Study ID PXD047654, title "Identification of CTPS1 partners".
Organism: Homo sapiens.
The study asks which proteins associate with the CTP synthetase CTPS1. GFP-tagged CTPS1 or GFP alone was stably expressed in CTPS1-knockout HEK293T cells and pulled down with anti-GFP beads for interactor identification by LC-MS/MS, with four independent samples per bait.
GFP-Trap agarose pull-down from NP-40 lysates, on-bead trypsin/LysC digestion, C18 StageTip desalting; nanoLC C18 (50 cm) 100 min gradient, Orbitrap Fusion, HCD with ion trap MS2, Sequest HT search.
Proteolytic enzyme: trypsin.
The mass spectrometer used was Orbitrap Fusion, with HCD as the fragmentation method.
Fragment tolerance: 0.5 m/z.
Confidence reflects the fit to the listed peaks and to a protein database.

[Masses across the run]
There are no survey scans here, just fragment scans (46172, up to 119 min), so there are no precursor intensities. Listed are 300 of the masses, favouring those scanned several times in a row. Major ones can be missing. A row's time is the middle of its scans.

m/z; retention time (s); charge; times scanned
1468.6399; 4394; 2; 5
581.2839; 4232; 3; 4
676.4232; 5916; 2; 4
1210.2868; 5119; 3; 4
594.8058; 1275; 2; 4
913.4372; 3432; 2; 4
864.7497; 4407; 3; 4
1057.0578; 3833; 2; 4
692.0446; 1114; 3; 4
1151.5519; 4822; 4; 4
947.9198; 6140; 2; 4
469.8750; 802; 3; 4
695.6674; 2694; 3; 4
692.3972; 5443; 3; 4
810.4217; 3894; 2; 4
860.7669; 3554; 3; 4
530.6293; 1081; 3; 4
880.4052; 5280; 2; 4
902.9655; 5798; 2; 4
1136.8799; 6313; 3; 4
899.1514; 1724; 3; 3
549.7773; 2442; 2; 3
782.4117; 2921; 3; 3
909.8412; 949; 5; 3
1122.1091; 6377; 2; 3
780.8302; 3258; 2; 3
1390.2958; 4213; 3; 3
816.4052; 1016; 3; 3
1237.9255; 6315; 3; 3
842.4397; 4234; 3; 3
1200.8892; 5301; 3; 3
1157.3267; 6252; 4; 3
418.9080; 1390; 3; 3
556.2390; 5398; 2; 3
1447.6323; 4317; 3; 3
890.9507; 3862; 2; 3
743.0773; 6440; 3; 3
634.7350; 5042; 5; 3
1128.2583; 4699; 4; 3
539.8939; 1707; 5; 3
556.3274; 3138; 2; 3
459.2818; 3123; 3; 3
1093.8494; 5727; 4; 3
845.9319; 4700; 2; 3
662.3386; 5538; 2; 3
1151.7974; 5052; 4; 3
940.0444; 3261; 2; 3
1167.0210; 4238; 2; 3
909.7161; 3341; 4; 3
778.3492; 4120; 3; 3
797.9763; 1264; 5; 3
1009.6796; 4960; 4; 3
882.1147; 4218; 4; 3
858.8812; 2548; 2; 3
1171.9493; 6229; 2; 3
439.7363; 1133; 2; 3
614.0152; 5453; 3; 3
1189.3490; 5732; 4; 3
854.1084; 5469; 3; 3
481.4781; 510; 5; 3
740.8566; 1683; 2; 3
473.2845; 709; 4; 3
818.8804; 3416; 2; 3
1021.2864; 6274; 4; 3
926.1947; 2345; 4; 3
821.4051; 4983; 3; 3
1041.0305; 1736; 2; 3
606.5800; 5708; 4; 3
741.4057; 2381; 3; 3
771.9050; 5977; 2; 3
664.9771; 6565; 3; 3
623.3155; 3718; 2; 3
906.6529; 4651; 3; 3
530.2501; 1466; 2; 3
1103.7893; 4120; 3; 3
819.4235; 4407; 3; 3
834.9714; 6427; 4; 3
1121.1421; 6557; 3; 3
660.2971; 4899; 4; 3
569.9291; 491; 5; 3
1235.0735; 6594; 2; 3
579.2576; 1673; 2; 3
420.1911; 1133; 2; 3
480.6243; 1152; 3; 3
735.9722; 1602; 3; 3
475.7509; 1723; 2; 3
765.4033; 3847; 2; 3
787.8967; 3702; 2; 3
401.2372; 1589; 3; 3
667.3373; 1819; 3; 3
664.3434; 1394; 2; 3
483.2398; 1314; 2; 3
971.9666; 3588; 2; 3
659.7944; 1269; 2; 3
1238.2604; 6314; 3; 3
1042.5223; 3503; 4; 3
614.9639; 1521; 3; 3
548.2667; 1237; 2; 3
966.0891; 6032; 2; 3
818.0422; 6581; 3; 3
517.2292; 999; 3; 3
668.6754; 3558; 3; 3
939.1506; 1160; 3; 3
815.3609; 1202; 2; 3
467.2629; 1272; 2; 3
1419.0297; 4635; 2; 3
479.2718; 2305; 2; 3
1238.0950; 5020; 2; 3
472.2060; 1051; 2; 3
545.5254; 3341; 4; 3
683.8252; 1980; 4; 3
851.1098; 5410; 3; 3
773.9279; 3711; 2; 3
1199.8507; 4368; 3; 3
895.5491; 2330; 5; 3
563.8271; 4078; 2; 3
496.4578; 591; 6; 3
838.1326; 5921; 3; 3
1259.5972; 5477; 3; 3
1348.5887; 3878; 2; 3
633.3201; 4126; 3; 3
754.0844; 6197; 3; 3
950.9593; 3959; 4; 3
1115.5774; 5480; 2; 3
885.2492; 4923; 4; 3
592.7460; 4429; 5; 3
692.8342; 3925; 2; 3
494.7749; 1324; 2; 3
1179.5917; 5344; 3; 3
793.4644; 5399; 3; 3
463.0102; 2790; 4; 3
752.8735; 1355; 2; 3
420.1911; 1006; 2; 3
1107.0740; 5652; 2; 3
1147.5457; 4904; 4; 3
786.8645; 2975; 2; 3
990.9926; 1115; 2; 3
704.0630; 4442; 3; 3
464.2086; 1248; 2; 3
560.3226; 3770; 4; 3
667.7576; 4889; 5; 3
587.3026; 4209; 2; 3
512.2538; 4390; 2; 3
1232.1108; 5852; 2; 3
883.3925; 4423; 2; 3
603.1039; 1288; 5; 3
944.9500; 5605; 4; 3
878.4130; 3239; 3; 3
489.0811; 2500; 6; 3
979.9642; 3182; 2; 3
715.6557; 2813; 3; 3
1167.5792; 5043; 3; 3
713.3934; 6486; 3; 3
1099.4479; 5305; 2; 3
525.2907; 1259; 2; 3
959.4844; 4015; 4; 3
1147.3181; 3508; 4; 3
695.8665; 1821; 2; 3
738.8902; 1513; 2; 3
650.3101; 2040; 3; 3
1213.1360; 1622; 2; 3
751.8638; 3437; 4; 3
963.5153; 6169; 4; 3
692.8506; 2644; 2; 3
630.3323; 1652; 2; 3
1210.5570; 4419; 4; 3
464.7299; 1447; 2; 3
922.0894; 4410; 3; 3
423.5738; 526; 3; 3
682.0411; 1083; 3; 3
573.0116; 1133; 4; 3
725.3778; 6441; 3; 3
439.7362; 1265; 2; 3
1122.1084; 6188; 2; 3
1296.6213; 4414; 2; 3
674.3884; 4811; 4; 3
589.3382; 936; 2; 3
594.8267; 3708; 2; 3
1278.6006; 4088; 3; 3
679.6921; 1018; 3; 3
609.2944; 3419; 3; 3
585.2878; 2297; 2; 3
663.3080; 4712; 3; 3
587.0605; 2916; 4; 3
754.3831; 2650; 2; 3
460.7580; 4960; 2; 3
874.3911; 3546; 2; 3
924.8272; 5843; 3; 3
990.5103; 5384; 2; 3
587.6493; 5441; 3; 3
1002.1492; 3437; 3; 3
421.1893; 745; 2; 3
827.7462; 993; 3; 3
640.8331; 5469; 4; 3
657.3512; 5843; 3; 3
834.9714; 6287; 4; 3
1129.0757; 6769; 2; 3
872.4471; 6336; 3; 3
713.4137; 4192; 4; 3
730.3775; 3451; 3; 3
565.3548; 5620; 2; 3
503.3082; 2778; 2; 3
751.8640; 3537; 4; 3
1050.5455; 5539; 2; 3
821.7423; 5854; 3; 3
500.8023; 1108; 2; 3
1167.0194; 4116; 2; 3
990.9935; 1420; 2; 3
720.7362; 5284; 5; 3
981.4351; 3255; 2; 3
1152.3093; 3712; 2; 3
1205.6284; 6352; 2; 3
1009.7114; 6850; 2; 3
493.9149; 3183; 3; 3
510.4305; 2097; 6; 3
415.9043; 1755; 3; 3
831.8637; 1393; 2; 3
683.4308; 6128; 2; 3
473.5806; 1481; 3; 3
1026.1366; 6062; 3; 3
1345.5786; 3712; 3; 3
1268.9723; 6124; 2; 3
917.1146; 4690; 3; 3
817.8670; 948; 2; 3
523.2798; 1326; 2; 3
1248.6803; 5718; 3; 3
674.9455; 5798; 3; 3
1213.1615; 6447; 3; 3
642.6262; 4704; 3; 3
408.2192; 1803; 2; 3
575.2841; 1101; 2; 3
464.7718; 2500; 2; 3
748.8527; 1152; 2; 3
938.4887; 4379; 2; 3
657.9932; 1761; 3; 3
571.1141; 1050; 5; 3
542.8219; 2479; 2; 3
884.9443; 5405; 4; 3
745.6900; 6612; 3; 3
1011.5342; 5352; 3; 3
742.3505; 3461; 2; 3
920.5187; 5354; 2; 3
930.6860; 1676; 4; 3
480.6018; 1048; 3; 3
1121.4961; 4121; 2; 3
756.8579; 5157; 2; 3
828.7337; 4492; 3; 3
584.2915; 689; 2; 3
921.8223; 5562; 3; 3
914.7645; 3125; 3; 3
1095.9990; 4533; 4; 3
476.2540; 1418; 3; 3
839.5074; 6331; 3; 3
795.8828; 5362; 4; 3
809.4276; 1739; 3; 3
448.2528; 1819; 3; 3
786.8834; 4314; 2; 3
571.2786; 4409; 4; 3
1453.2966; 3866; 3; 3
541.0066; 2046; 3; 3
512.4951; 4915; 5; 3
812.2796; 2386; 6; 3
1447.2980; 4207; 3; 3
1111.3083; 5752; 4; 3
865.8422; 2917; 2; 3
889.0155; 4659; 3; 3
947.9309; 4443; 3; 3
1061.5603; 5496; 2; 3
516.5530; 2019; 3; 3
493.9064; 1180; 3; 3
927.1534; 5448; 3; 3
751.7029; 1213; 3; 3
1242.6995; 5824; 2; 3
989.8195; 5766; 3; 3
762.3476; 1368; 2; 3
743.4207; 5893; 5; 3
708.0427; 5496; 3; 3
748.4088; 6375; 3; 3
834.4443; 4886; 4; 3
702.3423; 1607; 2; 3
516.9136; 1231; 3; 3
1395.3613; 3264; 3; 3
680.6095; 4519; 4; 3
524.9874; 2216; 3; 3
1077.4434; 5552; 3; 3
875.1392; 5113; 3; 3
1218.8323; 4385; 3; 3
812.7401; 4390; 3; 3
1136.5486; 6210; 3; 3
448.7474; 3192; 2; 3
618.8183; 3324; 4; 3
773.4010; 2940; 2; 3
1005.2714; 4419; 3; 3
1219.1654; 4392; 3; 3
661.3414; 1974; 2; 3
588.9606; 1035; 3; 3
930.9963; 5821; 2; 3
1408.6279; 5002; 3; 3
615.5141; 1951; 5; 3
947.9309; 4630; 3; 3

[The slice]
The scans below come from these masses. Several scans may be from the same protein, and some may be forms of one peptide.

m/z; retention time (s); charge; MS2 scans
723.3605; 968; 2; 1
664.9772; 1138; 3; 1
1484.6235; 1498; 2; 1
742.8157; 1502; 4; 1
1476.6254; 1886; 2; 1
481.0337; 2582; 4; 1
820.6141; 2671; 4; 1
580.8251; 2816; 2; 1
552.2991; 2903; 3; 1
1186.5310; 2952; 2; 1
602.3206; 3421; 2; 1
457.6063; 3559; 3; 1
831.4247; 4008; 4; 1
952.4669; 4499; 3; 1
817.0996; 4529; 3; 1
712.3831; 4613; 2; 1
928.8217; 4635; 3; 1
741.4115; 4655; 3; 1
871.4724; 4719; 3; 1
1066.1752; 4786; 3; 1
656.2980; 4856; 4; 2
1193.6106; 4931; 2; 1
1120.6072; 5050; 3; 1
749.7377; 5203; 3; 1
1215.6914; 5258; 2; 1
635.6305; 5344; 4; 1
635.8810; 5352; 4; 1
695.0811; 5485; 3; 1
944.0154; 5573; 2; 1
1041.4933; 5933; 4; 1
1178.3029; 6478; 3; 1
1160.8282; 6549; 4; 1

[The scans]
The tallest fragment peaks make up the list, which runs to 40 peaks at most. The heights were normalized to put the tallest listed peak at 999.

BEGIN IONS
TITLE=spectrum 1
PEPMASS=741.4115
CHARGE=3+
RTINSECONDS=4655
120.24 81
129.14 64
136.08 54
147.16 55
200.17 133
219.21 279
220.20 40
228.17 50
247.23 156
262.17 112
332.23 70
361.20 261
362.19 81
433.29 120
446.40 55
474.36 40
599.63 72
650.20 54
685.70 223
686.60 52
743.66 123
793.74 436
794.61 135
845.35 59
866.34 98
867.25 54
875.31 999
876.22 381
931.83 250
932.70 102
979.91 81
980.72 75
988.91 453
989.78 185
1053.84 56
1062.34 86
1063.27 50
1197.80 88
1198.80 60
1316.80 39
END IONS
Peak annotations: {"F immonium": 120.24, "y1-H2O": 129.14, "Y immonium": 136.08, "y1": 147.16, "a2": 219.21, "b2": 247.23, "y3": 332.23, "b3": 361.20, "b3 isotope": 362.19, "y4": 433.29, "a4": 446.40, "b4": 474.36, "y11²⁺": 599.63, "y12²⁺": 650.20, "y13²⁺": 685.70, "y15²⁺": 793.74, "y16-H2O²⁺ or y16-NH3²⁺": 866.34, "y16²⁺": 875.31, "y17²⁺": 931.83, "y18-H2O²⁺ or y18-NH3²⁺": 979.91, "y18²⁺": 988.91, "y19²⁺": 1062.34, "y11": 1197.80, "y11 isotope": 1198.80}
Peptide call: VFNIYTDATPLRVSLVTGQK [firm]
Source protein: ATP-dependent RNA helicase DDX51 (DDX51, Q8N8A6)

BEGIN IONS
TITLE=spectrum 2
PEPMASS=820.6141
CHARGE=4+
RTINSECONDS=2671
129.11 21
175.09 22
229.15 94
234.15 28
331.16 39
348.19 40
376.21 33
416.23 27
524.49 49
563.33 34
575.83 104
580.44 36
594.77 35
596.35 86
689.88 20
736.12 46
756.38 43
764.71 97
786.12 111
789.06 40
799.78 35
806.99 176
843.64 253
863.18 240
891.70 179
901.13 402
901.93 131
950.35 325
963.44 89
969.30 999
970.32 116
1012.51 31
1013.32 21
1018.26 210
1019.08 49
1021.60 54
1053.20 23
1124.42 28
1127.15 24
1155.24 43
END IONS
Peak annotations: {"y1": 175.09, "b3": 229.15, "a4": 348.19, "b5-NH3": 416.23, "b6-NH3": 563.33, "y18³⁺": 575.83, "b6": 580.44, "y19³⁺": 594.77, "y6": 596.35, "y16²⁺": 786.12, "y27³⁺": 843.64, "y18²⁺": 863.18, "y19²⁺": 891.70, "y29³⁺": 901.13, "y32³⁺": 1018.26, "y25-H2O²⁺": 1127.15}
Peptide call: GGNFGFGDSR[Methyl]GGGGNFGPGPGSNFRGGSDGYGSGR [speculative]
Source protein: Heterogeneous nuclear ribonucleoproteins A2/B1 (HNRNPA2B1, P22626), if the peptide is right

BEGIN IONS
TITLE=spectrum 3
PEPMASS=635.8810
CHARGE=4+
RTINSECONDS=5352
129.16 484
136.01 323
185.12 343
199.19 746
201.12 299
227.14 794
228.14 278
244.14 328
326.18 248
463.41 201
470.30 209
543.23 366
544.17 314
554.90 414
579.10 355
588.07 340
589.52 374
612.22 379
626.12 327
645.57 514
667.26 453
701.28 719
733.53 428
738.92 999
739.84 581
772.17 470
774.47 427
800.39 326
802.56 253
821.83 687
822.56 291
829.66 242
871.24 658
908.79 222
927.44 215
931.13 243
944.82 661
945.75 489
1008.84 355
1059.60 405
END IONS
Peak annotations: {"y1-H2O": 129.16, "a2": 199.19, "b2": 227.14, "b3": 326.18, "y13²⁺": 701.28, "y21³⁺": 738.92, "y22³⁺": 772.17, "y16²⁺": 821.83, "y17²⁺": 871.24, "a9": 927.44, "y18²⁺": 944.82, "y19²⁺": 1008.84, "y20²⁺": 1059.60}
Peptide call: LLVPTQFVGAIIGKEGATIRNITK isolated at M+1 [good]
Source protein: Insulin-like growth factor 2 mRNA-binding protein 3 (IGF2BP3, O00425)

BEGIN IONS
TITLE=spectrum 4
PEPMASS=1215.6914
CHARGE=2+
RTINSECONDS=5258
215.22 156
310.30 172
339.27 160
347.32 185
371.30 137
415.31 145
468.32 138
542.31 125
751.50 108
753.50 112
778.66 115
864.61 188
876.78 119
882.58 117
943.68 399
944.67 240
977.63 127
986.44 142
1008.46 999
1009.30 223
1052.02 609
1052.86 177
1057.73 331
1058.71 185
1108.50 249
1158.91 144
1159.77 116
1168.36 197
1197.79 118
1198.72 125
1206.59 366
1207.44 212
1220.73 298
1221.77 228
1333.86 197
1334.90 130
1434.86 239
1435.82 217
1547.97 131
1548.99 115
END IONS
Peak annotations: {"b2": 215.22, "b3-H2O": 310.30, "y3": 347.32, "b4": 415.31, "b7": 753.50, "b8-H2O": 864.61, "b8": 882.58, "y8": 943.68, "y8 isotope": 944.67, "b9-H2O": 977.63, "y17²⁺": 1008.46, "y18²⁺": 1052.02, "y9": 1057.73, "y9 isotope": 1058.71, "y19²⁺": 1108.50, "y20²⁺": 1158.91, "p-H2O²⁺": 1206.59, "y10": 1220.73, "y10 isotope": 1221.77, "y11": 1333.86, "y11 isotope": 1334.90, "y12": 1434.86, "y12 isotope": 1435.82, "y13": 1547.97, "y13 isotope": 1548.99}
Peptide call: ITISPLQELTLYNPERTITVK isolated at M+1 [good]
Source protein: Insulin-like growth factor 2 mRNA-binding protein 3 (IGF2BP3, O00425)

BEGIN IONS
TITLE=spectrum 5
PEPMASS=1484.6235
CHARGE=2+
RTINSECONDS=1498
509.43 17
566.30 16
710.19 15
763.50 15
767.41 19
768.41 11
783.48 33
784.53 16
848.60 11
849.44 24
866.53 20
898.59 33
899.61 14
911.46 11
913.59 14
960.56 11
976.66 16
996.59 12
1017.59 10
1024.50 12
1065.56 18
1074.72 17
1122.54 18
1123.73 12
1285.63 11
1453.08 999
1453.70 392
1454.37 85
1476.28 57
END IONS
Peak annotations: {"y6": 566.30, "y9": 767.41, "y9 isotope": 768.41, "a9": 849.44, "y11": 911.46, "b10": 1024.50, "y13": 1065.56, "y14": 1122.54, "y14 isotope": 1123.73, "y15": 1285.63}
Peptide call: SGNFGGSRNM[Oxidation]GGPYGGGNYGPGGSGGSGGYGGR [good]
Source protein: Heterogeneous nuclear ribonucleoproteins A2/B1 (HNRNPA2B1, P22626)

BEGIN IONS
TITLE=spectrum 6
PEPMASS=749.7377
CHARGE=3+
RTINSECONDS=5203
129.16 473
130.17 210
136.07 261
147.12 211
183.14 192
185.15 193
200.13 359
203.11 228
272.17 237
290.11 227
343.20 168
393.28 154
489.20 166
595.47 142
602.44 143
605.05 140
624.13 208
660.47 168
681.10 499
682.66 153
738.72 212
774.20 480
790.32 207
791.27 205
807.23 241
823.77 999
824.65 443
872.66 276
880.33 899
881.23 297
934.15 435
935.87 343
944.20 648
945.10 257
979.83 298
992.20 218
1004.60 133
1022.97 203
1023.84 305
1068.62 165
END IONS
Peak annotations: {"y1-H2O": 129.16, "y1": 147.12, "b2-H2O": 185.15, "b2": 203.11, "b3-H2O": 272.17, "b3": 290.11, "b4-H2O": 343.20, "y3": 393.28, "b5": 489.20, "b6 or y5-H2O": 602.44, "y11²⁺": 681.10, "y18³⁺": 682.66, "y12²⁺": 738.72, "y13²⁺": 774.20, "y14²⁺": 823.77, "y15²⁺": 880.33, "y16²⁺": 944.20, "y17²⁺": 979.83, "y18²⁺": 1022.97}
Peptide call: SDSAQIVADIRKDIDQVFVK [firm]
Source protein: DNA-binding protein SMUBP-2 (IGHMBP2, P38935)

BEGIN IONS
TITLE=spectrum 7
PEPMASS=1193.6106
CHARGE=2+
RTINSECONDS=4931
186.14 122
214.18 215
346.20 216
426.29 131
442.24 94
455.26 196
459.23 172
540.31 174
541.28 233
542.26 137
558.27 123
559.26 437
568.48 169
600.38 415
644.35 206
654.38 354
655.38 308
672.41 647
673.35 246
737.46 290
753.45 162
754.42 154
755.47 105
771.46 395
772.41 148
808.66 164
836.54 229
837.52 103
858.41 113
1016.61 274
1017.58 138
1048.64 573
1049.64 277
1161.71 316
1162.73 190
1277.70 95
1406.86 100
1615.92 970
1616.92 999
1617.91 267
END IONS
Peak annotations: {"a2": 186.14, "b2": 214.18, "b4-H2O": 426.29, "b5-H2O": 541.28, "b5": 559.26, "y5": 600.38, "a6": 644.35, "b6-H2O": 654.38, "b6": 672.41, "b6 isotope": 673.35, "y6": 737.46, "b7-H2O": 753.45, "b7": 771.46, "b7 isotope": 772.41, "y14²⁺": 808.66, "y7": 836.54, "y7 isotope": 837.52, "y9": 1048.64, "y9 isotope": 1049.64, "y10": 1161.71, "y10 isotope": 1162.73, "y14": 1615.92, "y14 isotope": 1616.92}
Peptide call: NVTEDLVPIEDIPDVHPDLQK [good]
Source protein: ATP-dependent RNA helicase DDX51 (DDX51, Q8N8A6)

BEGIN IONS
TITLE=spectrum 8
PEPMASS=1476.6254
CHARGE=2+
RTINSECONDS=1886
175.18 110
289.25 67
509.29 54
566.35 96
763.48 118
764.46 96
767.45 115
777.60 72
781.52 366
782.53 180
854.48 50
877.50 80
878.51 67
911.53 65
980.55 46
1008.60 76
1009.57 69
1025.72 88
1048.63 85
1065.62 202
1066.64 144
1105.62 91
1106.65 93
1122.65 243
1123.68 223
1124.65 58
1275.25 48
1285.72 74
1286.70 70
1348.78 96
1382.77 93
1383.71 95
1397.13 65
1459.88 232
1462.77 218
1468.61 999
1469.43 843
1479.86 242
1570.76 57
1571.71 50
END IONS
Relative to scan 5, this peptide measures about 16.00 Da lighter. Recurring here: that scan's y6, y9, y11 and y15. Shifted by that mass: that scan's b10 to 1008.60.
Peak annotations: {"y1": 175.18, "y3": 289.25, "y5": 509.29, "y6": 566.35, "b8": 763.48, "y9": 767.45, "y10": 854.48, "b9": 877.50, "y11": 911.53, "a10": 980.55, "b10": 1008.60, "y13-NH3 or b11-NH3": 1048.63, "y13 or b11": 1065.62, "b12-NH3 or y14-NH3": 1105.62, "y14 or b12": 1122.65, "y15": 1285.72, "y15 isotope": 1286.70, "b14": 1382.77, "b14 isotope": 1383.71, "p-NH3²⁺": 1468.61, "b16-NH3": 1479.86, "y19": 1570.76, "y19 isotope": 1571.71}
Peptide call: SGNFGGSRNMGGPYGGGNYGPGGSGGSGGYGGR [good]
Source protein: Heterogeneous nuclear ribonucleoproteins A2/B1 (HNRNPA2B1, P22626)

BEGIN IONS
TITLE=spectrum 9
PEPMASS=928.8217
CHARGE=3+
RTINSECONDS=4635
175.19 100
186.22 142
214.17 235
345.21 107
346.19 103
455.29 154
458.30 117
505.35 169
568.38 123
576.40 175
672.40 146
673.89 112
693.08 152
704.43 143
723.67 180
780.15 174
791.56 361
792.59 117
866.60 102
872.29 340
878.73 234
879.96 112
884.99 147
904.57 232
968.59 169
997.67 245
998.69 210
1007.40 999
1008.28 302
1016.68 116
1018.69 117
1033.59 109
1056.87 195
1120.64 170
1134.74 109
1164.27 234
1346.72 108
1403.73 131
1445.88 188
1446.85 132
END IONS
Peak annotations: {"y1": 175.19, "a2": 186.22, "b2": 214.17, "y9²⁺": 568.38, "b6": 672.40, "b16-H2O²⁺ or y23-H2O³⁺": 884.99, "y17²⁺": 1007.40, "b19²⁺": 1056.87, "b20²⁺": 1120.64}
Peptide call: NVTEDLVPIEDIPDVHPDLQKQ[Deamidated]LR [tentative]; or NVTEDLVPIEDIPDVHPDLQ[Deamidated]KQLR [speculative]; or NVTEDLVPIEDIPDVHPDLQKQLR isolated at M+1 [speculative]
Deamidation and a 13C precursor both add about 1 Da.
Source protein: ATP-dependent RNA helicase DDX51 (DDX51, Q8N8A6)

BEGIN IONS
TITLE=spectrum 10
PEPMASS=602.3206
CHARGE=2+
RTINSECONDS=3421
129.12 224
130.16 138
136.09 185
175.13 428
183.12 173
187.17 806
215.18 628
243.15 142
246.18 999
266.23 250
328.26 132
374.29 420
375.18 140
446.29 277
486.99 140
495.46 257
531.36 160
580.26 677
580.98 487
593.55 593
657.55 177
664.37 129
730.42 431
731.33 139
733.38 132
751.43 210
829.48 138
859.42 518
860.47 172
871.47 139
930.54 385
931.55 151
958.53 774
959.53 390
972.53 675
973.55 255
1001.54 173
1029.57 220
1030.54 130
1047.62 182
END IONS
Peak annotations: {"y1": 175.13, "a2": 215.18, "b2": 243.15, "y2": 246.18, "a3": 328.26, "y7²⁺": 374.29, "y4": 446.29, "p-H2O²⁺": 593.55, "y7-NH3 or a7": 730.42, "b8": 871.47, "b9": 958.53, "b9 isotope": 959.53, "a10": 1001.54, "b10": 1029.57, "b10 isotope": 1030.54}
Peptide call: QNITTAEISAR [tentative]; or QKSERETAVR [speculative]
Different peptides fit this precursor.
Source protein: ADP-ribosylation factor-like protein 16 (ARL16, Q0P5N6), if the peptide is right

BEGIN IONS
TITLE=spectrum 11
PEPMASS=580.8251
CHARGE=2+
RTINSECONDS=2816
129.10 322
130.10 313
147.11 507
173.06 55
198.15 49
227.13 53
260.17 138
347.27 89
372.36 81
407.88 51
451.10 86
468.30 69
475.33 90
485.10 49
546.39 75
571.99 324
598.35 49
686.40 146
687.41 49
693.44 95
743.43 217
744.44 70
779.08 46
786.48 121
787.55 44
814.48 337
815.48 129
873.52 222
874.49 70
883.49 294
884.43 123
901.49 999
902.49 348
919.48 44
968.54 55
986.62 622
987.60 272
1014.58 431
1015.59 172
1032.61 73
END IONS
Peak annotations: {"y1-H2O": 129.10, "y1": 147.11, "y2": 260.17, "y3": 347.27, "b7²⁺": 372.36, "b8²⁺": 407.88, "b4": 468.30, "y5": 475.33, "y6": 546.39, "p-H2O²⁺": 571.99, "b5-NH3": 598.35, "b6": 686.40, "b6 isotope": 687.41, "y7": 693.44, "b7": 743.43, "b7 isotope": 744.44, "a8": 786.48, "b8": 814.48, "b8 isotope": 815.48, "a9": 873.52, "b9-H2O": 883.49, "b9": 901.49, "b9 isotope": 902.49, "y9-NH3": 919.48, "b10": 1014.58, "b10 isotope": 1015.59, "y10-NH3": 1032.61}
Peptide call: [Gln->pyro-Glu]-QLSRFAGASIK [firm]
Source protein: Insulin-like growth factor 2 mRNA-binding protein 3 (IGF2BP3, O00425)

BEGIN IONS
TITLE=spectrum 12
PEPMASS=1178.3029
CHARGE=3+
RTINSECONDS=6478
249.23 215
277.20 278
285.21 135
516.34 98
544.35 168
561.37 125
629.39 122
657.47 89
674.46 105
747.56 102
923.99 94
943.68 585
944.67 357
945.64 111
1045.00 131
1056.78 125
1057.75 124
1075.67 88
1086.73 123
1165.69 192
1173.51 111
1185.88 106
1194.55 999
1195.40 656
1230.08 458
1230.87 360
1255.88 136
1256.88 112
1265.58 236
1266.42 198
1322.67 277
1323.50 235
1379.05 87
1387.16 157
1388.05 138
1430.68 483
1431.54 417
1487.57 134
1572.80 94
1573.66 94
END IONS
Peak annotations: {"a2": 249.23, "b2": 277.20, "b5-NH3": 544.35, "b5": 561.37, "b6-NH3": 657.47, "b6": 674.46, "y7": 747.56, "y9": 943.68, "y19²⁺": 1045.00, "y10": 1056.78, "b10": 1075.67, "y31³⁺": 1086.73, "y22²⁺": 1194.55, "y23²⁺": 1230.08, "y12": 1255.88, "y12 isotope": 1256.88, "y24²⁺": 1265.58, "y25²⁺": 1322.67, "y26²⁺": 1387.16, "y27²⁺": 1430.68, "y30²⁺": 1572.80}
Peptide call: LYIGNLSENAAPSDLESIFKDAKIPVSGPFLVK [good]
Source protein: Insulin-like growth factor 2 mRNA-binding protein 3 (IGF2BP3, O00425)

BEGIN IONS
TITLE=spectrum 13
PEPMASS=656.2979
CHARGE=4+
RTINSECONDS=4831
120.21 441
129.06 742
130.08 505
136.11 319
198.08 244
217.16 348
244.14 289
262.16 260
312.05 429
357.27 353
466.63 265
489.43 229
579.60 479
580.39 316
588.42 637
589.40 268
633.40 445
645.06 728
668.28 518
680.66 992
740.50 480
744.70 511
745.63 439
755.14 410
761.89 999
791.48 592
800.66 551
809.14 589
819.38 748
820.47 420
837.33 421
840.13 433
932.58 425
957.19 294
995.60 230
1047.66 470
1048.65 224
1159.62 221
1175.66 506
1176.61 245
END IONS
Peak annotations: -
Peptide call: no peptide assigned

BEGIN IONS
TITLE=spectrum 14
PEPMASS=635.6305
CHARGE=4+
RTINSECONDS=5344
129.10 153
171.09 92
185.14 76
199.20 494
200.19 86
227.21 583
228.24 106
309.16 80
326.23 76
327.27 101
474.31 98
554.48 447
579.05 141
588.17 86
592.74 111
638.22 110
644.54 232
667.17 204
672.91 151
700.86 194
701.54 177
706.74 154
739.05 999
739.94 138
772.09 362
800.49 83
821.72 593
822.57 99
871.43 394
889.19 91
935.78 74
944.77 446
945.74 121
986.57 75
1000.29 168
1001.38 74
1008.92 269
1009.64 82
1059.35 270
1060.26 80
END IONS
Peak annotations: {"y1-H2O": 129.10, "a2": 199.20, "b2": 227.21, "b3-NH3": 309.16, "b3": 326.23, "y12²⁺": 644.54, "y19³⁺": 672.91, "y13²⁺": 700.86, "y20³⁺": 706.74, "y21³⁺": 739.05, "y22³⁺": 772.09, "y16²⁺": 821.72, "y17²⁺": 871.43, "y18-H2O²⁺": 935.78, "y18²⁺": 944.77, "y19²⁺": 1008.92, "b10-NH3": 1009.64, "y20²⁺": 1059.35}
Peptide call: LLVPTQFVGAIIGKEGATIRNITK [good]
Source protein: Insulin-like growth factor 2 mRNA-binding protein 3 (IGF2BP3, O00425)

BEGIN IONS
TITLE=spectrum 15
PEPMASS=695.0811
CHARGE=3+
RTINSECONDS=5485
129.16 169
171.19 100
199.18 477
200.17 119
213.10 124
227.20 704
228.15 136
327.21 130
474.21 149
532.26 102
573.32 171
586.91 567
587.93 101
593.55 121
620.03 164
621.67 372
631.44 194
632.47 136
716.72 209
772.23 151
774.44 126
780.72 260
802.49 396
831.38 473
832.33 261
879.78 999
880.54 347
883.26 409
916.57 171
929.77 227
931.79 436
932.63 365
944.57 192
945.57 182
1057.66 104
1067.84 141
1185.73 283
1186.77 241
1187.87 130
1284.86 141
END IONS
Against scan 14, this peptide measures about 456.27 Da lighter. The peaks in common include that scan's b2. Moved by the same mass, divided by the ion's charge: scan 14's y16²⁺ to 593.55 (y12²⁺ here), y18²⁺ to 716.72 (y14²⁺ here), y19²⁺ to 780.72 (y15²⁺ here), y21³⁺ to 586.91 (y17³⁺ here), y22³⁺ to 620.03 (y18³⁺ here).
Peak annotations: {"a2": 199.18, "b2": 227.20, "y17³⁺": 586.91, "y12²⁺": 593.55, "y18³⁺": 620.03, "y14²⁺": 716.72, "y7": 774.44, "y15²⁺": 780.72, "y8 or y16²⁺": 831.38, "y17²⁺": 879.78, "y9": 944.57, "y10": 1057.66, "y12": 1185.73, "y12 isotope": 1186.77, "y13": 1284.86}
Peptide call: LLVPTQFVGAIIGKEGATIR [firm]
Source protein: Insulin-like growth factor 2 mRNA-binding protein 3 (IGF2BP3, O00425)

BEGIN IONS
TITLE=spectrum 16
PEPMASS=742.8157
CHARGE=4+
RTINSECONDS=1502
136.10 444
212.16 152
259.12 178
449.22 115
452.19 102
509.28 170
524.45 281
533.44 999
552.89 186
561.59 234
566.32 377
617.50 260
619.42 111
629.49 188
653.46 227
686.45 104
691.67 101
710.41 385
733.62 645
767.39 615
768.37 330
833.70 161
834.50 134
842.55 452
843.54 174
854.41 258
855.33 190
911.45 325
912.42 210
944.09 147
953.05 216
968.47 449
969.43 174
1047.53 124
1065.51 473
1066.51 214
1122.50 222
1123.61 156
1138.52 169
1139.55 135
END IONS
Same neutral mass as scan 5, in a different charge state and at about the same time. Shared peaks include scan 5's y6, y9, y11, y13 and y14.
Peak annotations: {"Y immonium": 136.10, "b3": 259.12, "y4": 452.19, "y5": 509.28, "y13²⁺": 533.44, "y6": 566.32, "y7": 653.46, "y8": 710.41, "y9": 767.39, "y9 isotope": 768.37, "b18²⁺": 842.55, "y10": 854.41, "y11": 911.45, "y11 isotope": 912.42, "y12": 968.47, "y12 isotope": 969.43, "y13-H2O": 1047.53, "y13": 1065.51, "y13 isotope": 1066.51, "y14": 1122.50, "y14 isotope": 1123.61, "b12": 1138.52, "b12 isotope": 1139.55}
Peptide call: SGNFGGSRNM[Oxidation]GGPYGGGNYGPGGSGGSGGYGGR [firm]
Source protein: Heterogeneous nuclear ribonucleoproteins A2/B1 (HNRNPA2B1, P22626)

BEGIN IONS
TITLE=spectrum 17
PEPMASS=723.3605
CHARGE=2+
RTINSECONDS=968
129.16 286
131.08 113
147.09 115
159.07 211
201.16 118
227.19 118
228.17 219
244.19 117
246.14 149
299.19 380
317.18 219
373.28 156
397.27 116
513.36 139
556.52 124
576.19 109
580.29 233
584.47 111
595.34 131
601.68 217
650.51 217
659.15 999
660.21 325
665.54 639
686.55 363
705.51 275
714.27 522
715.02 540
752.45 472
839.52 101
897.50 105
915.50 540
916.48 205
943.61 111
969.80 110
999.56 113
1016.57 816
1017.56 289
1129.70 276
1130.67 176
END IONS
Peak annotations: {"y1-H2O": 129.16, "a2": 131.08, "y1": 147.09, "b2": 159.07, "y2-NH3": 201.16, "b3-H2O": 228.17, "b3": 246.14, "b4-H2O": 299.19, "b4": 317.18, "b6-H2O": 513.36, "y11-H2O²⁺": 556.52, "y6": 580.29, "p-H2O²⁺": 714.27, "y8": 752.45, "y9-H2O": 897.50, "y9": 915.50, "y9 isotope": 916.48, "y10-NH3": 999.56, "y10": 1016.57, "y10 isotope": 1017.56, "y11": 1129.70, "y11 isotope": 1130.67}
Peptide call: SASALTYTASSTSAK [firm]
Source protein: Ubiquitin carboxyl-terminal hydrolase 31 (USP31, Q70CQ4)

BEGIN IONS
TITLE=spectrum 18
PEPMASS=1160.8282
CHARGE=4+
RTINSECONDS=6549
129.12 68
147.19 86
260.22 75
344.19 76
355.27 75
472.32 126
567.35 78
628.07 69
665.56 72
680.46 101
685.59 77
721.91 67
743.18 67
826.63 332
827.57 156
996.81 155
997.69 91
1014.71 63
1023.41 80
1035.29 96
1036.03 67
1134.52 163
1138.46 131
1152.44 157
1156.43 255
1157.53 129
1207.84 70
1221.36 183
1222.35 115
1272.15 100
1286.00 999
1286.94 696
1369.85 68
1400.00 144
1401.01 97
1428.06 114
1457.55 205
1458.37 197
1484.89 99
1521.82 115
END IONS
Peak annotations: -
Peptide call: no confident match

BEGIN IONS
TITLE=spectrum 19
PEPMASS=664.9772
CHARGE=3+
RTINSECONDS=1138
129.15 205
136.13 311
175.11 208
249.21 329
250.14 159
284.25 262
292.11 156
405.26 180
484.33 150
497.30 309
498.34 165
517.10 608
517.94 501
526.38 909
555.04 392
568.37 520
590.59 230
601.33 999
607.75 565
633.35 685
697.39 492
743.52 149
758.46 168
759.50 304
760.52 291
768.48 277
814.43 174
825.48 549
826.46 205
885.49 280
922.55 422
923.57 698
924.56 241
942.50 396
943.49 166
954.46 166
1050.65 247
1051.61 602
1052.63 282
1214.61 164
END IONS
Peak annotations: {"Y immonium": 136.13, "y1": 175.11, "y5²⁺": 249.21, "y5": 497.30, "y11²⁺": 526.38, "y12²⁺": 555.04, "y6": 568.37, "y13²⁺": 590.59, "b6": 601.33, "y7": 697.39, "b8": 743.52, "y8": 768.48, "b9": 814.43, "y9": 825.48, "y9 isotope": 826.46, "b10": 885.49, "b11": 942.50, "b11 isotope": 943.49, "y10": 954.46, "y11": 1051.61, "y11 isotope": 1052.63}
Peptide call: YPGPDAAAAAGPEGAEAGAHGR [firm]
Source protein: ATP-dependent RNA helicase DDX51 (DDX51, Q8N8A6)

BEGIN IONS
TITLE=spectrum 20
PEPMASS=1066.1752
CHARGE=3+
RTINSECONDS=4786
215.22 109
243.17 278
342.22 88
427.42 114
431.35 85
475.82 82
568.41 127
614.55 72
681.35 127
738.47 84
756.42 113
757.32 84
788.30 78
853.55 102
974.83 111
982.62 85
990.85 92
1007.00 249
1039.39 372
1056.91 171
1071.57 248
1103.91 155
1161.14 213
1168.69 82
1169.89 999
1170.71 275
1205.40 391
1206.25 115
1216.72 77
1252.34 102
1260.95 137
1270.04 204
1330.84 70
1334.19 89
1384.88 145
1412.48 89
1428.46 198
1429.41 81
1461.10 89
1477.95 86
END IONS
Peak annotations: {"a2 or b4²⁺": 215.22, "b2": 243.17, "b3": 342.22, "y3": 431.35, "y4": 568.41, "y5": 681.35, "b7": 788.30, "y8": 982.62, "b17²⁺": 990.85, "y17²⁺": 1056.91, "y19²⁺": 1169.89, "y20²⁺": 1205.40, "y10": 1216.72, "y21²⁺": 1270.04, "y11": 1330.84, "y22²⁺": 1334.19, "y23²⁺": 1384.88, "y24²⁺": 1428.46, "y12 or y25²⁺": 1477.95}
Peptide call: IEVSTEEAPEEENDFFNSFTTVLHKQR [firm]
Source protein: PHD finger protein 3 (PHF3, Q92576)

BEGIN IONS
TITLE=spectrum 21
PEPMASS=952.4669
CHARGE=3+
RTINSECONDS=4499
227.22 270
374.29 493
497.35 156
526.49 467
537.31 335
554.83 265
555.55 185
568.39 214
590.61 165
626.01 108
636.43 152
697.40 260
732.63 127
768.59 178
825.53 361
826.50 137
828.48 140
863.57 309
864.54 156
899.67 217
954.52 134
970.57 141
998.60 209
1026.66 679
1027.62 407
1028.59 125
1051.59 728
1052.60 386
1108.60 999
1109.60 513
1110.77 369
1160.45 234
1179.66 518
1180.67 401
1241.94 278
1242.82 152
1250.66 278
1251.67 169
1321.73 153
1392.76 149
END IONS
Relative to scan 19, this peptide measures about 862.47 Da heavier. Shared peaks include that scan's y6, y7, y9, y10, y11, y11²⁺, y12²⁺ and y13²⁺.
Peak annotations: {"b2": 227.22, "b3": 374.29, "y5": 497.35, "y11²⁺": 526.49, "b4": 537.31, "y12²⁺": 554.83, "y6": 568.39, "y13²⁺": 590.61, "y14²⁺": 626.01, "b5": 636.43, "y7": 697.40, "y17²⁺ or b13²⁺": 732.63, "y9": 825.53, "y9 isotope": 826.50, "y26³⁺": 828.48, "b7": 863.57, "b7 isotope": 864.54, "y10": 954.52, "a8": 998.60, "b8": 1026.66, "b8 isotope": 1027.62, "y11": 1051.59, "y11 isotope": 1052.60, "y12": 1108.60, "y12 isotope": 1109.60, "y25²⁺": 1160.45, "y13": 1179.66, "y26²⁺": 1241.94, "y14": 1250.66, "y14 isotope": 1251.67, "y15": 1321.73, "y16 or b12": 1392.76}
Peptide call: [Acetyl]-ALFYVARYPGPDAAAAAGPEGAEAGAHGR [firm]
Source protein: ATP-dependent RNA helicase DDX51 (DDX51, Q8N8A6)

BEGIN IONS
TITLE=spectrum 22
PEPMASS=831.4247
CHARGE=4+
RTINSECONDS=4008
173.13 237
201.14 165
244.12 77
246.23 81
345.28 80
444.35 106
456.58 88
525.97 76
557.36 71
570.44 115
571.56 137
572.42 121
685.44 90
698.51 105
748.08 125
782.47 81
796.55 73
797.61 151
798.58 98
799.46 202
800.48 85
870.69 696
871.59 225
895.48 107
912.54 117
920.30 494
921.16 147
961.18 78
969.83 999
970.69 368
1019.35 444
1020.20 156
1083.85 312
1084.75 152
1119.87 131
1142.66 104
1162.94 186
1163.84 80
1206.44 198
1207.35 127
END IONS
Peak annotations: {"a2 or y3²⁺": 173.13, "b2": 201.14, "y2": 246.23, "y3": 345.28, "y4": 444.35, "b5": 557.36, "y5": 572.42, "b6": 685.44, "b7-NH3": 782.47, "b7": 799.46, "b7 isotope": 800.48, "y15²⁺": 870.69, "b8-NH3": 895.48, "b8": 912.54, "y16²⁺": 920.30, "y17²⁺": 969.83, "y18²⁺": 1019.35, "y19²⁺": 1083.85, "y10": 1142.66, "y21²⁺": 1162.94, "y22²⁺": 1206.44}
Peptide call: TVNELQNLSSAEVVVPRDQTPDENDQVVVK [firm]
Source protein: Insulin-like growth factor 2 mRNA-binding protein 3 (IGF2BP3, O00425)

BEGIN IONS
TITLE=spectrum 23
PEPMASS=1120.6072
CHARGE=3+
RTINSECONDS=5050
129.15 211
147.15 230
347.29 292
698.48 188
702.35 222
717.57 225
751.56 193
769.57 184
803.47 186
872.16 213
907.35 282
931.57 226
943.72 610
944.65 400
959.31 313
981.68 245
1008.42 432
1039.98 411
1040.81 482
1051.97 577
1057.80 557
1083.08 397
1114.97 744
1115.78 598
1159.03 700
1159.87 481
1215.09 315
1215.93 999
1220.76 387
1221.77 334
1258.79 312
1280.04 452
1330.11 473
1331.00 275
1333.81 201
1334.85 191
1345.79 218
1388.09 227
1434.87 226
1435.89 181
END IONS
Peak annotations: {"y1-H2O": 129.15, "y1": 147.15, "y3": 347.29, "b6": 702.35, "y6": 717.57, "b14-H2O²⁺": 769.57, "b7": 803.47, "b16²⁺": 907.35, "b8": 931.57, "y8": 943.72, "y8 isotope": 944.65, "y25³⁺ or y16²⁺": 959.31, "y17²⁺": 1008.42, "y27³⁺": 1039.98, "y18²⁺": 1051.97, "y9": 1057.80, "y28³⁺": 1083.08, "p-H2O³⁺": 1114.97, "y20²⁺": 1159.03, "y21²⁺": 1215.09, "y10": 1220.76, "y10 isotope": 1221.77, "b11": 1258.79, "y23²⁺": 1330.11, "y11": 1333.81, "y11 isotope": 1334.85, "b12": 1345.79, "y12": 1434.87, "y12 isotope": 1435.89}
Peptide call: IEQDTDTKITISPLQELTLYNPERTITVK [firm]
Source protein: Insulin-like growth factor 2 mRNA-binding protein 3 (IGF2BP3, O00425)

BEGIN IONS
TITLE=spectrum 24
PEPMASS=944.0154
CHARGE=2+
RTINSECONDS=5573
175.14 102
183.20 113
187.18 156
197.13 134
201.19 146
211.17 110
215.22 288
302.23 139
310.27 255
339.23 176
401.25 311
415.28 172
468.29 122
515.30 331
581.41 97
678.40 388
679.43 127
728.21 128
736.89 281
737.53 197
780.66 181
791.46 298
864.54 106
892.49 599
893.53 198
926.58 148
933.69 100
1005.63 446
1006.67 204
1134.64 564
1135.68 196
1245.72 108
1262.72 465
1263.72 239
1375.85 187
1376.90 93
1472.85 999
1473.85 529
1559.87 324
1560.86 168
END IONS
Peak annotations: {"y1": 175.14, "a2": 187.18, "b2-H2O": 197.13, "b2": 215.22, "b3-H2O": 310.27, "y3": 401.25, "b4": 415.28, "y4": 515.30, "y5": 678.40, "y5 isotope": 679.43, "y12²⁺": 736.89, "y13²⁺": 780.66, "y6": 791.46, "b8-H2O": 864.54, "y7": 892.49, "y7 isotope": 893.53, "y8": 1005.63, "y8 isotope": 1006.67, "y9": 1134.64, "y9 isotope": 1135.68, "y10-NH3": 1245.72, "y10": 1262.72, "y10 isotope": 1263.72, "y11": 1375.85, "y11 isotope": 1376.90, "y12": 1472.85, "y12 isotope": 1473.85, "y13": 1559.87, "y13 isotope": 1560.86}
Peptide call: ITISPLQELTLYNPER [firm]
Source protein: Insulin-like growth factor 2 mRNA-binding protein 3 (IGF2BP3, O00425)

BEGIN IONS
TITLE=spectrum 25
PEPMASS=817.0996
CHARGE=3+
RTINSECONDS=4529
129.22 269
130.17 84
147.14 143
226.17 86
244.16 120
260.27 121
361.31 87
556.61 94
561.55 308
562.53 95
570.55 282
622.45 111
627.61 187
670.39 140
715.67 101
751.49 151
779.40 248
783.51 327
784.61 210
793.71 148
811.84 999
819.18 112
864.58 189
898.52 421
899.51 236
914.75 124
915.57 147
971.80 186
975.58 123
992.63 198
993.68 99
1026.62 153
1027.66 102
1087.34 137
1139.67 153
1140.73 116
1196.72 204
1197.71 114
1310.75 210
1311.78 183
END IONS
Peak annotations: {"y1-H2O": 129.22, "y1": 147.14, "b2-H2O": 226.17, "b2": 244.16, "y2": 260.27, "y3": 361.31, "y14³⁺": 556.61, "b10-H2O²⁺": 561.55, "b10²⁺ or y9²⁺": 570.55, "y5": 622.45, "b11²⁺": 627.61, "b6": 670.39, "y6": 751.49, "b7": 783.51, "b7 isotope": 784.61, "b14²⁺": 793.71, "y7": 864.58, "b8": 898.52, "b8 isotope": 899.51, "b16²⁺": 914.75, "b17²⁺": 971.80, "y8-NH3": 975.58, "y8": 992.63, "y8 isotope": 993.68, "b9": 1026.62, "b9 isotope": 1027.66, "y9 or b10": 1139.67, "y10": 1196.72, "y10 isotope": 1197.71, "y11 or b12": 1310.75}
Peptide call: DQARQALDKLNGFQLENFTLK [firm]
Source protein: Insulin-like growth factor 2 mRNA-binding protein 3 (IGF2BP3, O00425)

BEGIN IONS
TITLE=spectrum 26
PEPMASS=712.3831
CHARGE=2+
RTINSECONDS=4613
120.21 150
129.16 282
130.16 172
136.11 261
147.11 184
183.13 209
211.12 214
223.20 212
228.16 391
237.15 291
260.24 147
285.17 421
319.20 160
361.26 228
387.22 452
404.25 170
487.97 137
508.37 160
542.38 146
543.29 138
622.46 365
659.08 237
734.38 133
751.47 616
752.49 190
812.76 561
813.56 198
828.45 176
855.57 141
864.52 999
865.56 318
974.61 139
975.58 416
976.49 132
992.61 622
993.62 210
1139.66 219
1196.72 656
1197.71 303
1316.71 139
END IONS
Relative to scan 25, this peptide measures about 1025.53 Da lighter. Recurring here: scan 25's y1, y2, y3, y5, y6, y7, y8 and y10.
Peak annotations: {"F immonium": 120.21, "y1-H2O": 129.16, "y1": 147.11, "b2-NH3": 211.12, "b2": 228.16, "y2": 260.24, "b3": 285.17, "y3": 361.26, "a4": 404.25, "y8-H2O²⁺": 487.97, "y4": 508.37, "b5-H2O": 542.38, "y5": 622.46, "y6-NH3": 734.38, "y6": 751.47, "y6 isotope": 752.49, "y7": 864.52, "y7 isotope": 865.56, "y8-H2O": 974.61, "y8-NH3": 975.58, "y8-NH3 isotope": 976.49, "y8": 992.61, "y8 isotope": 993.62, "y9": 1139.66, "y10": 1196.72, "y10 isotope": 1197.71}
Peptide call: LNGFQLENFTLK [firm]
Source protein: Insulin-like growth factor 2 mRNA-binding protein 3 (IGF2BP3, O00425)

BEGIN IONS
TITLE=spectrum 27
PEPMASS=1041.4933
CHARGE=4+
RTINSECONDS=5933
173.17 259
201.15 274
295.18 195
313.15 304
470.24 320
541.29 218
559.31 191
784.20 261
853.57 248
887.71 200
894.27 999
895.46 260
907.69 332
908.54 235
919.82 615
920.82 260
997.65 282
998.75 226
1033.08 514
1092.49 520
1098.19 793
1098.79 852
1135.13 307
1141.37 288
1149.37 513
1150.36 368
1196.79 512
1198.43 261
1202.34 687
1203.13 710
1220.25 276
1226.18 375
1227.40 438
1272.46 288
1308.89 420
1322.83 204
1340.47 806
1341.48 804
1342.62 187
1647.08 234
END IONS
Peak annotations: {"a2": 173.17, "b2": 201.15, "b5-H2O": 470.24, "b6-H2O": 541.29, "b6": 559.31, "y13²⁺": 784.20, "b9-H2O": 853.57, "y16²⁺": 919.82, "y31³⁺": 1098.19, "y20²⁺": 1149.37, "y21²⁺": 1198.43, "y34³⁺": 1202.34, "y22²⁺": 1227.40, "y24²⁺": 1340.47}
Peptide call: SLASEAPSQPSLNGGSPEGVESQDGVDHFRAMIVEFMASK isolated at M+1 [good]
Source protein: DNA-binding protein SMUBP-2 (IGHMBP2, P38935)

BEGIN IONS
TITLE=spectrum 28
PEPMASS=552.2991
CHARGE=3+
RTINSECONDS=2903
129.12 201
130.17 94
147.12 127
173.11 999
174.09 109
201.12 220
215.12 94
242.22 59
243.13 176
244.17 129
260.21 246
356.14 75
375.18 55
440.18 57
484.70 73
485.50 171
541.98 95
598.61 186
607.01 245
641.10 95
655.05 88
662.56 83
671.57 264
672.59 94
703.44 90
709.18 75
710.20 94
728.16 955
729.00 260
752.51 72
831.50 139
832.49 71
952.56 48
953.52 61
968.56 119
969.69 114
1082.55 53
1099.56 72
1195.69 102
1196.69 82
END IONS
Peak annotations: {"y1-H2O": 129.12, "y1": 147.12, "a2": 173.11, "b2": 201.12, "y2-H2O": 242.22, "y2-NH3 or y4-H2O²⁺": 243.13, "y2": 260.21, "y3": 375.18, "y8²⁺": 484.70, "y10²⁺": 607.01, "b11²⁺": 641.10, "y11-H2O²⁺": 662.56, "y11²⁺": 671.57, "y6": 703.44, "y12²⁺": 728.16, "y7": 831.50, "y7 isotope": 832.49, "b8": 952.56, "y8": 968.56, "y9-NH3": 1082.55, "y9": 1099.56}
Peptide call: SILEIMHKEAQDIK [firm]
Source protein: Insulin-like growth factor 2 mRNA-binding protein 3 (IGF2BP3, O00425)

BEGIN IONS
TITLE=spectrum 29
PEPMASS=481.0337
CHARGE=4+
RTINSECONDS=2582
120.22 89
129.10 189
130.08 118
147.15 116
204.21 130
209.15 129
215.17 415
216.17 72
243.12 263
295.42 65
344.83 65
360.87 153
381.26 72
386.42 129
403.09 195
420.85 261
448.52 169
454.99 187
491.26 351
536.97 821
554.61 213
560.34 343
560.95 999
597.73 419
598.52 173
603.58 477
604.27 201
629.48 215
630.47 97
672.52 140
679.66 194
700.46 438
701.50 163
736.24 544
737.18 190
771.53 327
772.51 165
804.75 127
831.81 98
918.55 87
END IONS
Peak annotations: {"F immonium": 120.22, "y1-H2O": 129.10, "y1": 147.15, "y2": 204.21, "a2": 215.17, "b2": 243.12, "b6²⁺": 360.87, "y8²⁺": 386.42, "y14³⁺": 491.26, "y15³⁺": 536.97, "y16³⁺": 560.34, "y17³⁺": 603.58, "y6": 629.48, "y6 isotope": 630.47, "y13²⁺": 679.66, "y7": 700.46, "y7 isotope": 701.50, "y14²⁺": 736.24, "y8": 771.53, "y8 isotope": 772.51, "y15²⁺": 804.75, "y9": 918.55}
Peptide call: LEAHIRVPSFAAGRVIGK [firm]
Source protein: Insulin-like growth factor 2 mRNA-binding protein 3 (IGF2BP3, O00425)

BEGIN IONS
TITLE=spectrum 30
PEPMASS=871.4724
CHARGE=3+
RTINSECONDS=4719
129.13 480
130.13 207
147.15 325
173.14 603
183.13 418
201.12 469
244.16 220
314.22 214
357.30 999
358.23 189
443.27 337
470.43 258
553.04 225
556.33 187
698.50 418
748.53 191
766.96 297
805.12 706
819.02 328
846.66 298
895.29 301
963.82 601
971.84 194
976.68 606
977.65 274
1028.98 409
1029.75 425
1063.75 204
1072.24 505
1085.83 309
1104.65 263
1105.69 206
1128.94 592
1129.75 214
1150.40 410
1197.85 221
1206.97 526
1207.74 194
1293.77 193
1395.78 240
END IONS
Compared with scan 28, the neutral mass is about 957.52 Da heavier. Shared peaks include scan 28's b2 and y1. Moved by the same mass, divided by the ion's charge: that scan's y8²⁺ to 963.82 (y16²⁺ here), y10²⁺ to 1085.83 (y18²⁺ here), y11²⁺ to 1150.40 (y19²⁺ here), y12²⁺ to 1206.97 (y20²⁺ here).
Peak annotations: {"y1-H2O": 129.13, "y1": 147.15, "a2": 173.14, "b2-H2O": 183.13, "b2": 201.12, "b3": 314.22, "y3": 357.30, "y3 isotope": 358.23, "b4": 443.27, "y4": 470.43, "y9²⁺": 553.04, "b5": 556.33, "b12²⁺": 698.50, "y20³⁺": 805.12, "b14²⁺": 819.02, "y15²⁺": 895.29, "y16²⁺": 963.82, "y8": 976.68, "y8 isotope": 977.65, "y17²⁺": 1028.98, "b18²⁺": 1072.24, "y18²⁺": 1085.83, "y9": 1104.65, "y9 isotope": 1105.69, "b19²⁺": 1128.94, "y19²⁺": 1150.40, "y20-H2O²⁺": 1197.85, "y20²⁺": 1206.97, "b12": 1395.78}
Peptide call: SILEIMHKEAQDIKFTEEIPLK [firm]
Source protein: Insulin-like growth factor 2 mRNA-binding protein 3 (IGF2BP3, O00425)

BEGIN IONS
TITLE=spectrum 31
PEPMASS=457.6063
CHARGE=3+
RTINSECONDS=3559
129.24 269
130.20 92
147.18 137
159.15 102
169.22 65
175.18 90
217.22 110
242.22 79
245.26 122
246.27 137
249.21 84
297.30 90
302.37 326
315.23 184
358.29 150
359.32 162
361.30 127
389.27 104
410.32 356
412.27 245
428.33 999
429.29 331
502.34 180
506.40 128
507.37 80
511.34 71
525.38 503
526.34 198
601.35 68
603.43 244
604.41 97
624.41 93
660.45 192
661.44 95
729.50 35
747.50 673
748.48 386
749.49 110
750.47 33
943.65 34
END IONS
Peak annotations: {"y1-H2O": 129.24, "y1": 147.18, "a2": 159.15, "b2-H2O": 169.22, "y2": 246.27, "b3-H2O": 297.30, "y5²⁺": 302.37, "b3": 315.23, "y3": 359.32, "b4-H2O": 410.32, "b4": 428.33, "b4 isotope": 429.29, "y4": 506.40, "b5": 525.38, "b5 isotope": 526.34, "y5": 603.43, "y5 isotope": 604.41, "b6": 624.41, "y6": 660.45, "y6 isotope": 661.44, "y7-H2O": 729.50, "y7": 747.50, "y7 isotope": 748.48, "y9": 943.65}
Peptide call: DAKIPVSGPFLVK [firm]
Source protein: Insulin-like growth factor 2 mRNA-binding protein 3 (IGF2BP3, O00425)

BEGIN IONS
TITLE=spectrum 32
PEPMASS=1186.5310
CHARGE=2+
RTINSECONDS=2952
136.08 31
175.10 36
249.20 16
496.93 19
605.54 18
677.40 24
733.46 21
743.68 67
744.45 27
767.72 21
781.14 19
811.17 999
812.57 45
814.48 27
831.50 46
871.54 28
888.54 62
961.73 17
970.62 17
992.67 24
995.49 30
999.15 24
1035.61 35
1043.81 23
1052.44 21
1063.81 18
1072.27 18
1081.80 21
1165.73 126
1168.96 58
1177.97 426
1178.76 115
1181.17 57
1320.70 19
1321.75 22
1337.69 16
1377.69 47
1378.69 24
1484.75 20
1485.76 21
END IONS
Peak annotations: {"y1": 175.10, "y6": 677.40, "y16²⁺": 767.72, "y17²⁺": 811.17, "y8-NH3": 814.48, "y8": 831.50, "y9-NH3": 871.54, "y9": 888.54, "b10": 995.49, "y21²⁺": 999.15, "b11": 1052.44, "p-H2O²⁺": 1177.97, "b15": 1337.69, "y15": 1377.69, "y15 isotope": 1378.69, "b16": 1484.75, "b16 isotope": 1485.76}
Peptide call: GGNFGFGDSRGGGGNFGPGPGSNFR [firm]
Source protein: Heterogeneous nuclear ribonucleoproteins A2/B1 (HNRNPA2B1, P22626)

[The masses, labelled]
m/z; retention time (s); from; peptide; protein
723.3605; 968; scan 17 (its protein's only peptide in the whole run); SASALTYTASSTSAK; USP31 (rests on one peptide)
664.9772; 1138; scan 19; YPGPDAAAAAGPEGAEAGAHGR; DDX51
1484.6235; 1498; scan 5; SGNFGGSRNM[Oxidation]GGPYGGGNYGPGGSGGSGGYGGR; HNRNPA2B1
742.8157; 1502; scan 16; SGNFGGSRNM[Oxidation]GGPYGGGNYGPGGSGGSGGYGGR; HNRNPA2B1
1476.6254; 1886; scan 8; SGNFGGSRNMGGPYGGGNYGPGGSGGSGGYGGR; HNRNPA2B1
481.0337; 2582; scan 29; LEAHIRVPSFAAGRVIGK; IGF2BP3
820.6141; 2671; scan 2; GGNFGFGDSR[Methyl]GGGGNFGPGPGSNFRGGSDGYGSGR (only a guess); HNRNPA2B1, if the peptide is right
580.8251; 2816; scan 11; [Gln->pyro-Glu]-QLSRFAGASIK; IGF2BP3
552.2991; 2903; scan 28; SILEIMHKEAQDIK; IGF2BP3
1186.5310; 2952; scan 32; GGNFGFGDSRGGGGNFGPGPGSNFR; HNRNPA2B1
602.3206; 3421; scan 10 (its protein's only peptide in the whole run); QNITTAEISAR (uncertain); ARL16, if the peptide is right (rests on one peptide)
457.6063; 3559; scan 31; DAKIPVSGPFLVK; IGF2BP3
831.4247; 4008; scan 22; TVNELQNLSSAEVVVPRDQTPDENDQVVVK; IGF2BP3
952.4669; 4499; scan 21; [Acetyl]-ALFYVARYPGPDAAAAAGPEGAEAGAHGR; DDX51
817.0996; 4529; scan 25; DQARQALDKLNGFQLENFTLK; IGF2BP3
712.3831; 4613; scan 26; LNGFQLENFTLK; IGF2BP3
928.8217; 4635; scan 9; NVTEDLVPIEDIPDVHPDLQKQ[Deamidated]LR (uncertain); DDX51
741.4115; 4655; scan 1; VFNIYTDATPLRVSLVTGQK; DDX51
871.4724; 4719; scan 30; SILEIMHKEAQDIKFTEEIPLK; IGF2BP3
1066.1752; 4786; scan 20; IEVSTEEAPEEENDFFNSFTTVLHKQR; PHF3
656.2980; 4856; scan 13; no label; -
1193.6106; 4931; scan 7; NVTEDLVPIEDIPDVHPDLQK; DDX51
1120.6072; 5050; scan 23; IEQDTDTKITISPLQELTLYNPERTITVK; IGF2BP3
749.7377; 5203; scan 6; SDSAQIVADIRKDIDQVFVK; IGHMBP2
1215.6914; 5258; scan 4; ITISPLQELTLYNPERTITVK isolated at M+1; IGF2BP3
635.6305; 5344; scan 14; LLVPTQFVGAIIGKEGATIRNITK; IGF2BP3
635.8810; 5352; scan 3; LLVPTQFVGAIIGKEGATIRNITK isolated at M+1; IGF2BP3
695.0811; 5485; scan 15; LLVPTQFVGAIIGKEGATIR; IGF2BP3
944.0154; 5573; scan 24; ITISPLQELTLYNPER; IGF2BP3
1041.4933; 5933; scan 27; SLASEAPSQPSLNGGSPEGVESQDGVDHFRAMIVEFMASK isolated at M+1; IGHMBP2
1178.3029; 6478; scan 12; LYIGNLSENAAPSDLESIFKDAKIPVSGPFLVK; IGF2BP3
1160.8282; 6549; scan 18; no label; -

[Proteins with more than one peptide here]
- Scans 1, 7, 9, 19 and 21: 5 peptides of ATP-dependent RNA helicase DDX51 (DDX51, Q8N8A6). These scans cover residues 2-30, 191-214 and 300-319 of its 666 residues.
- Scans 3, 4, 11, 12, 14, 15, 22, 23, 24, 25, 26, 28, 29, 30 and 31: 14 peptides of Insulin-like growth factor 2 mRNA-binding protein 3 (IGF2BP3, O00425). These scans cover residues 4-36, 130-150, 200-223, 259-280, 302-330, 430-440, 488-505 and 509-538 of its 579 residues.
- Scans 5, 8, 16 and 32: 2 peptides of Heterogeneous nuclear ribonucleoproteins A2/B1 (HNRNPA2B1, P22626). These scans cover residues 204-228 and 318-350 of its 353 residues. Scan 2 may belong here too.
- Scans 6 and 27: 2 peptides of DNA-binding protein SMUBP-2 (IGHMBP2, P38935). These scans cover residues 287-306 and 701-740 of its 993 residues.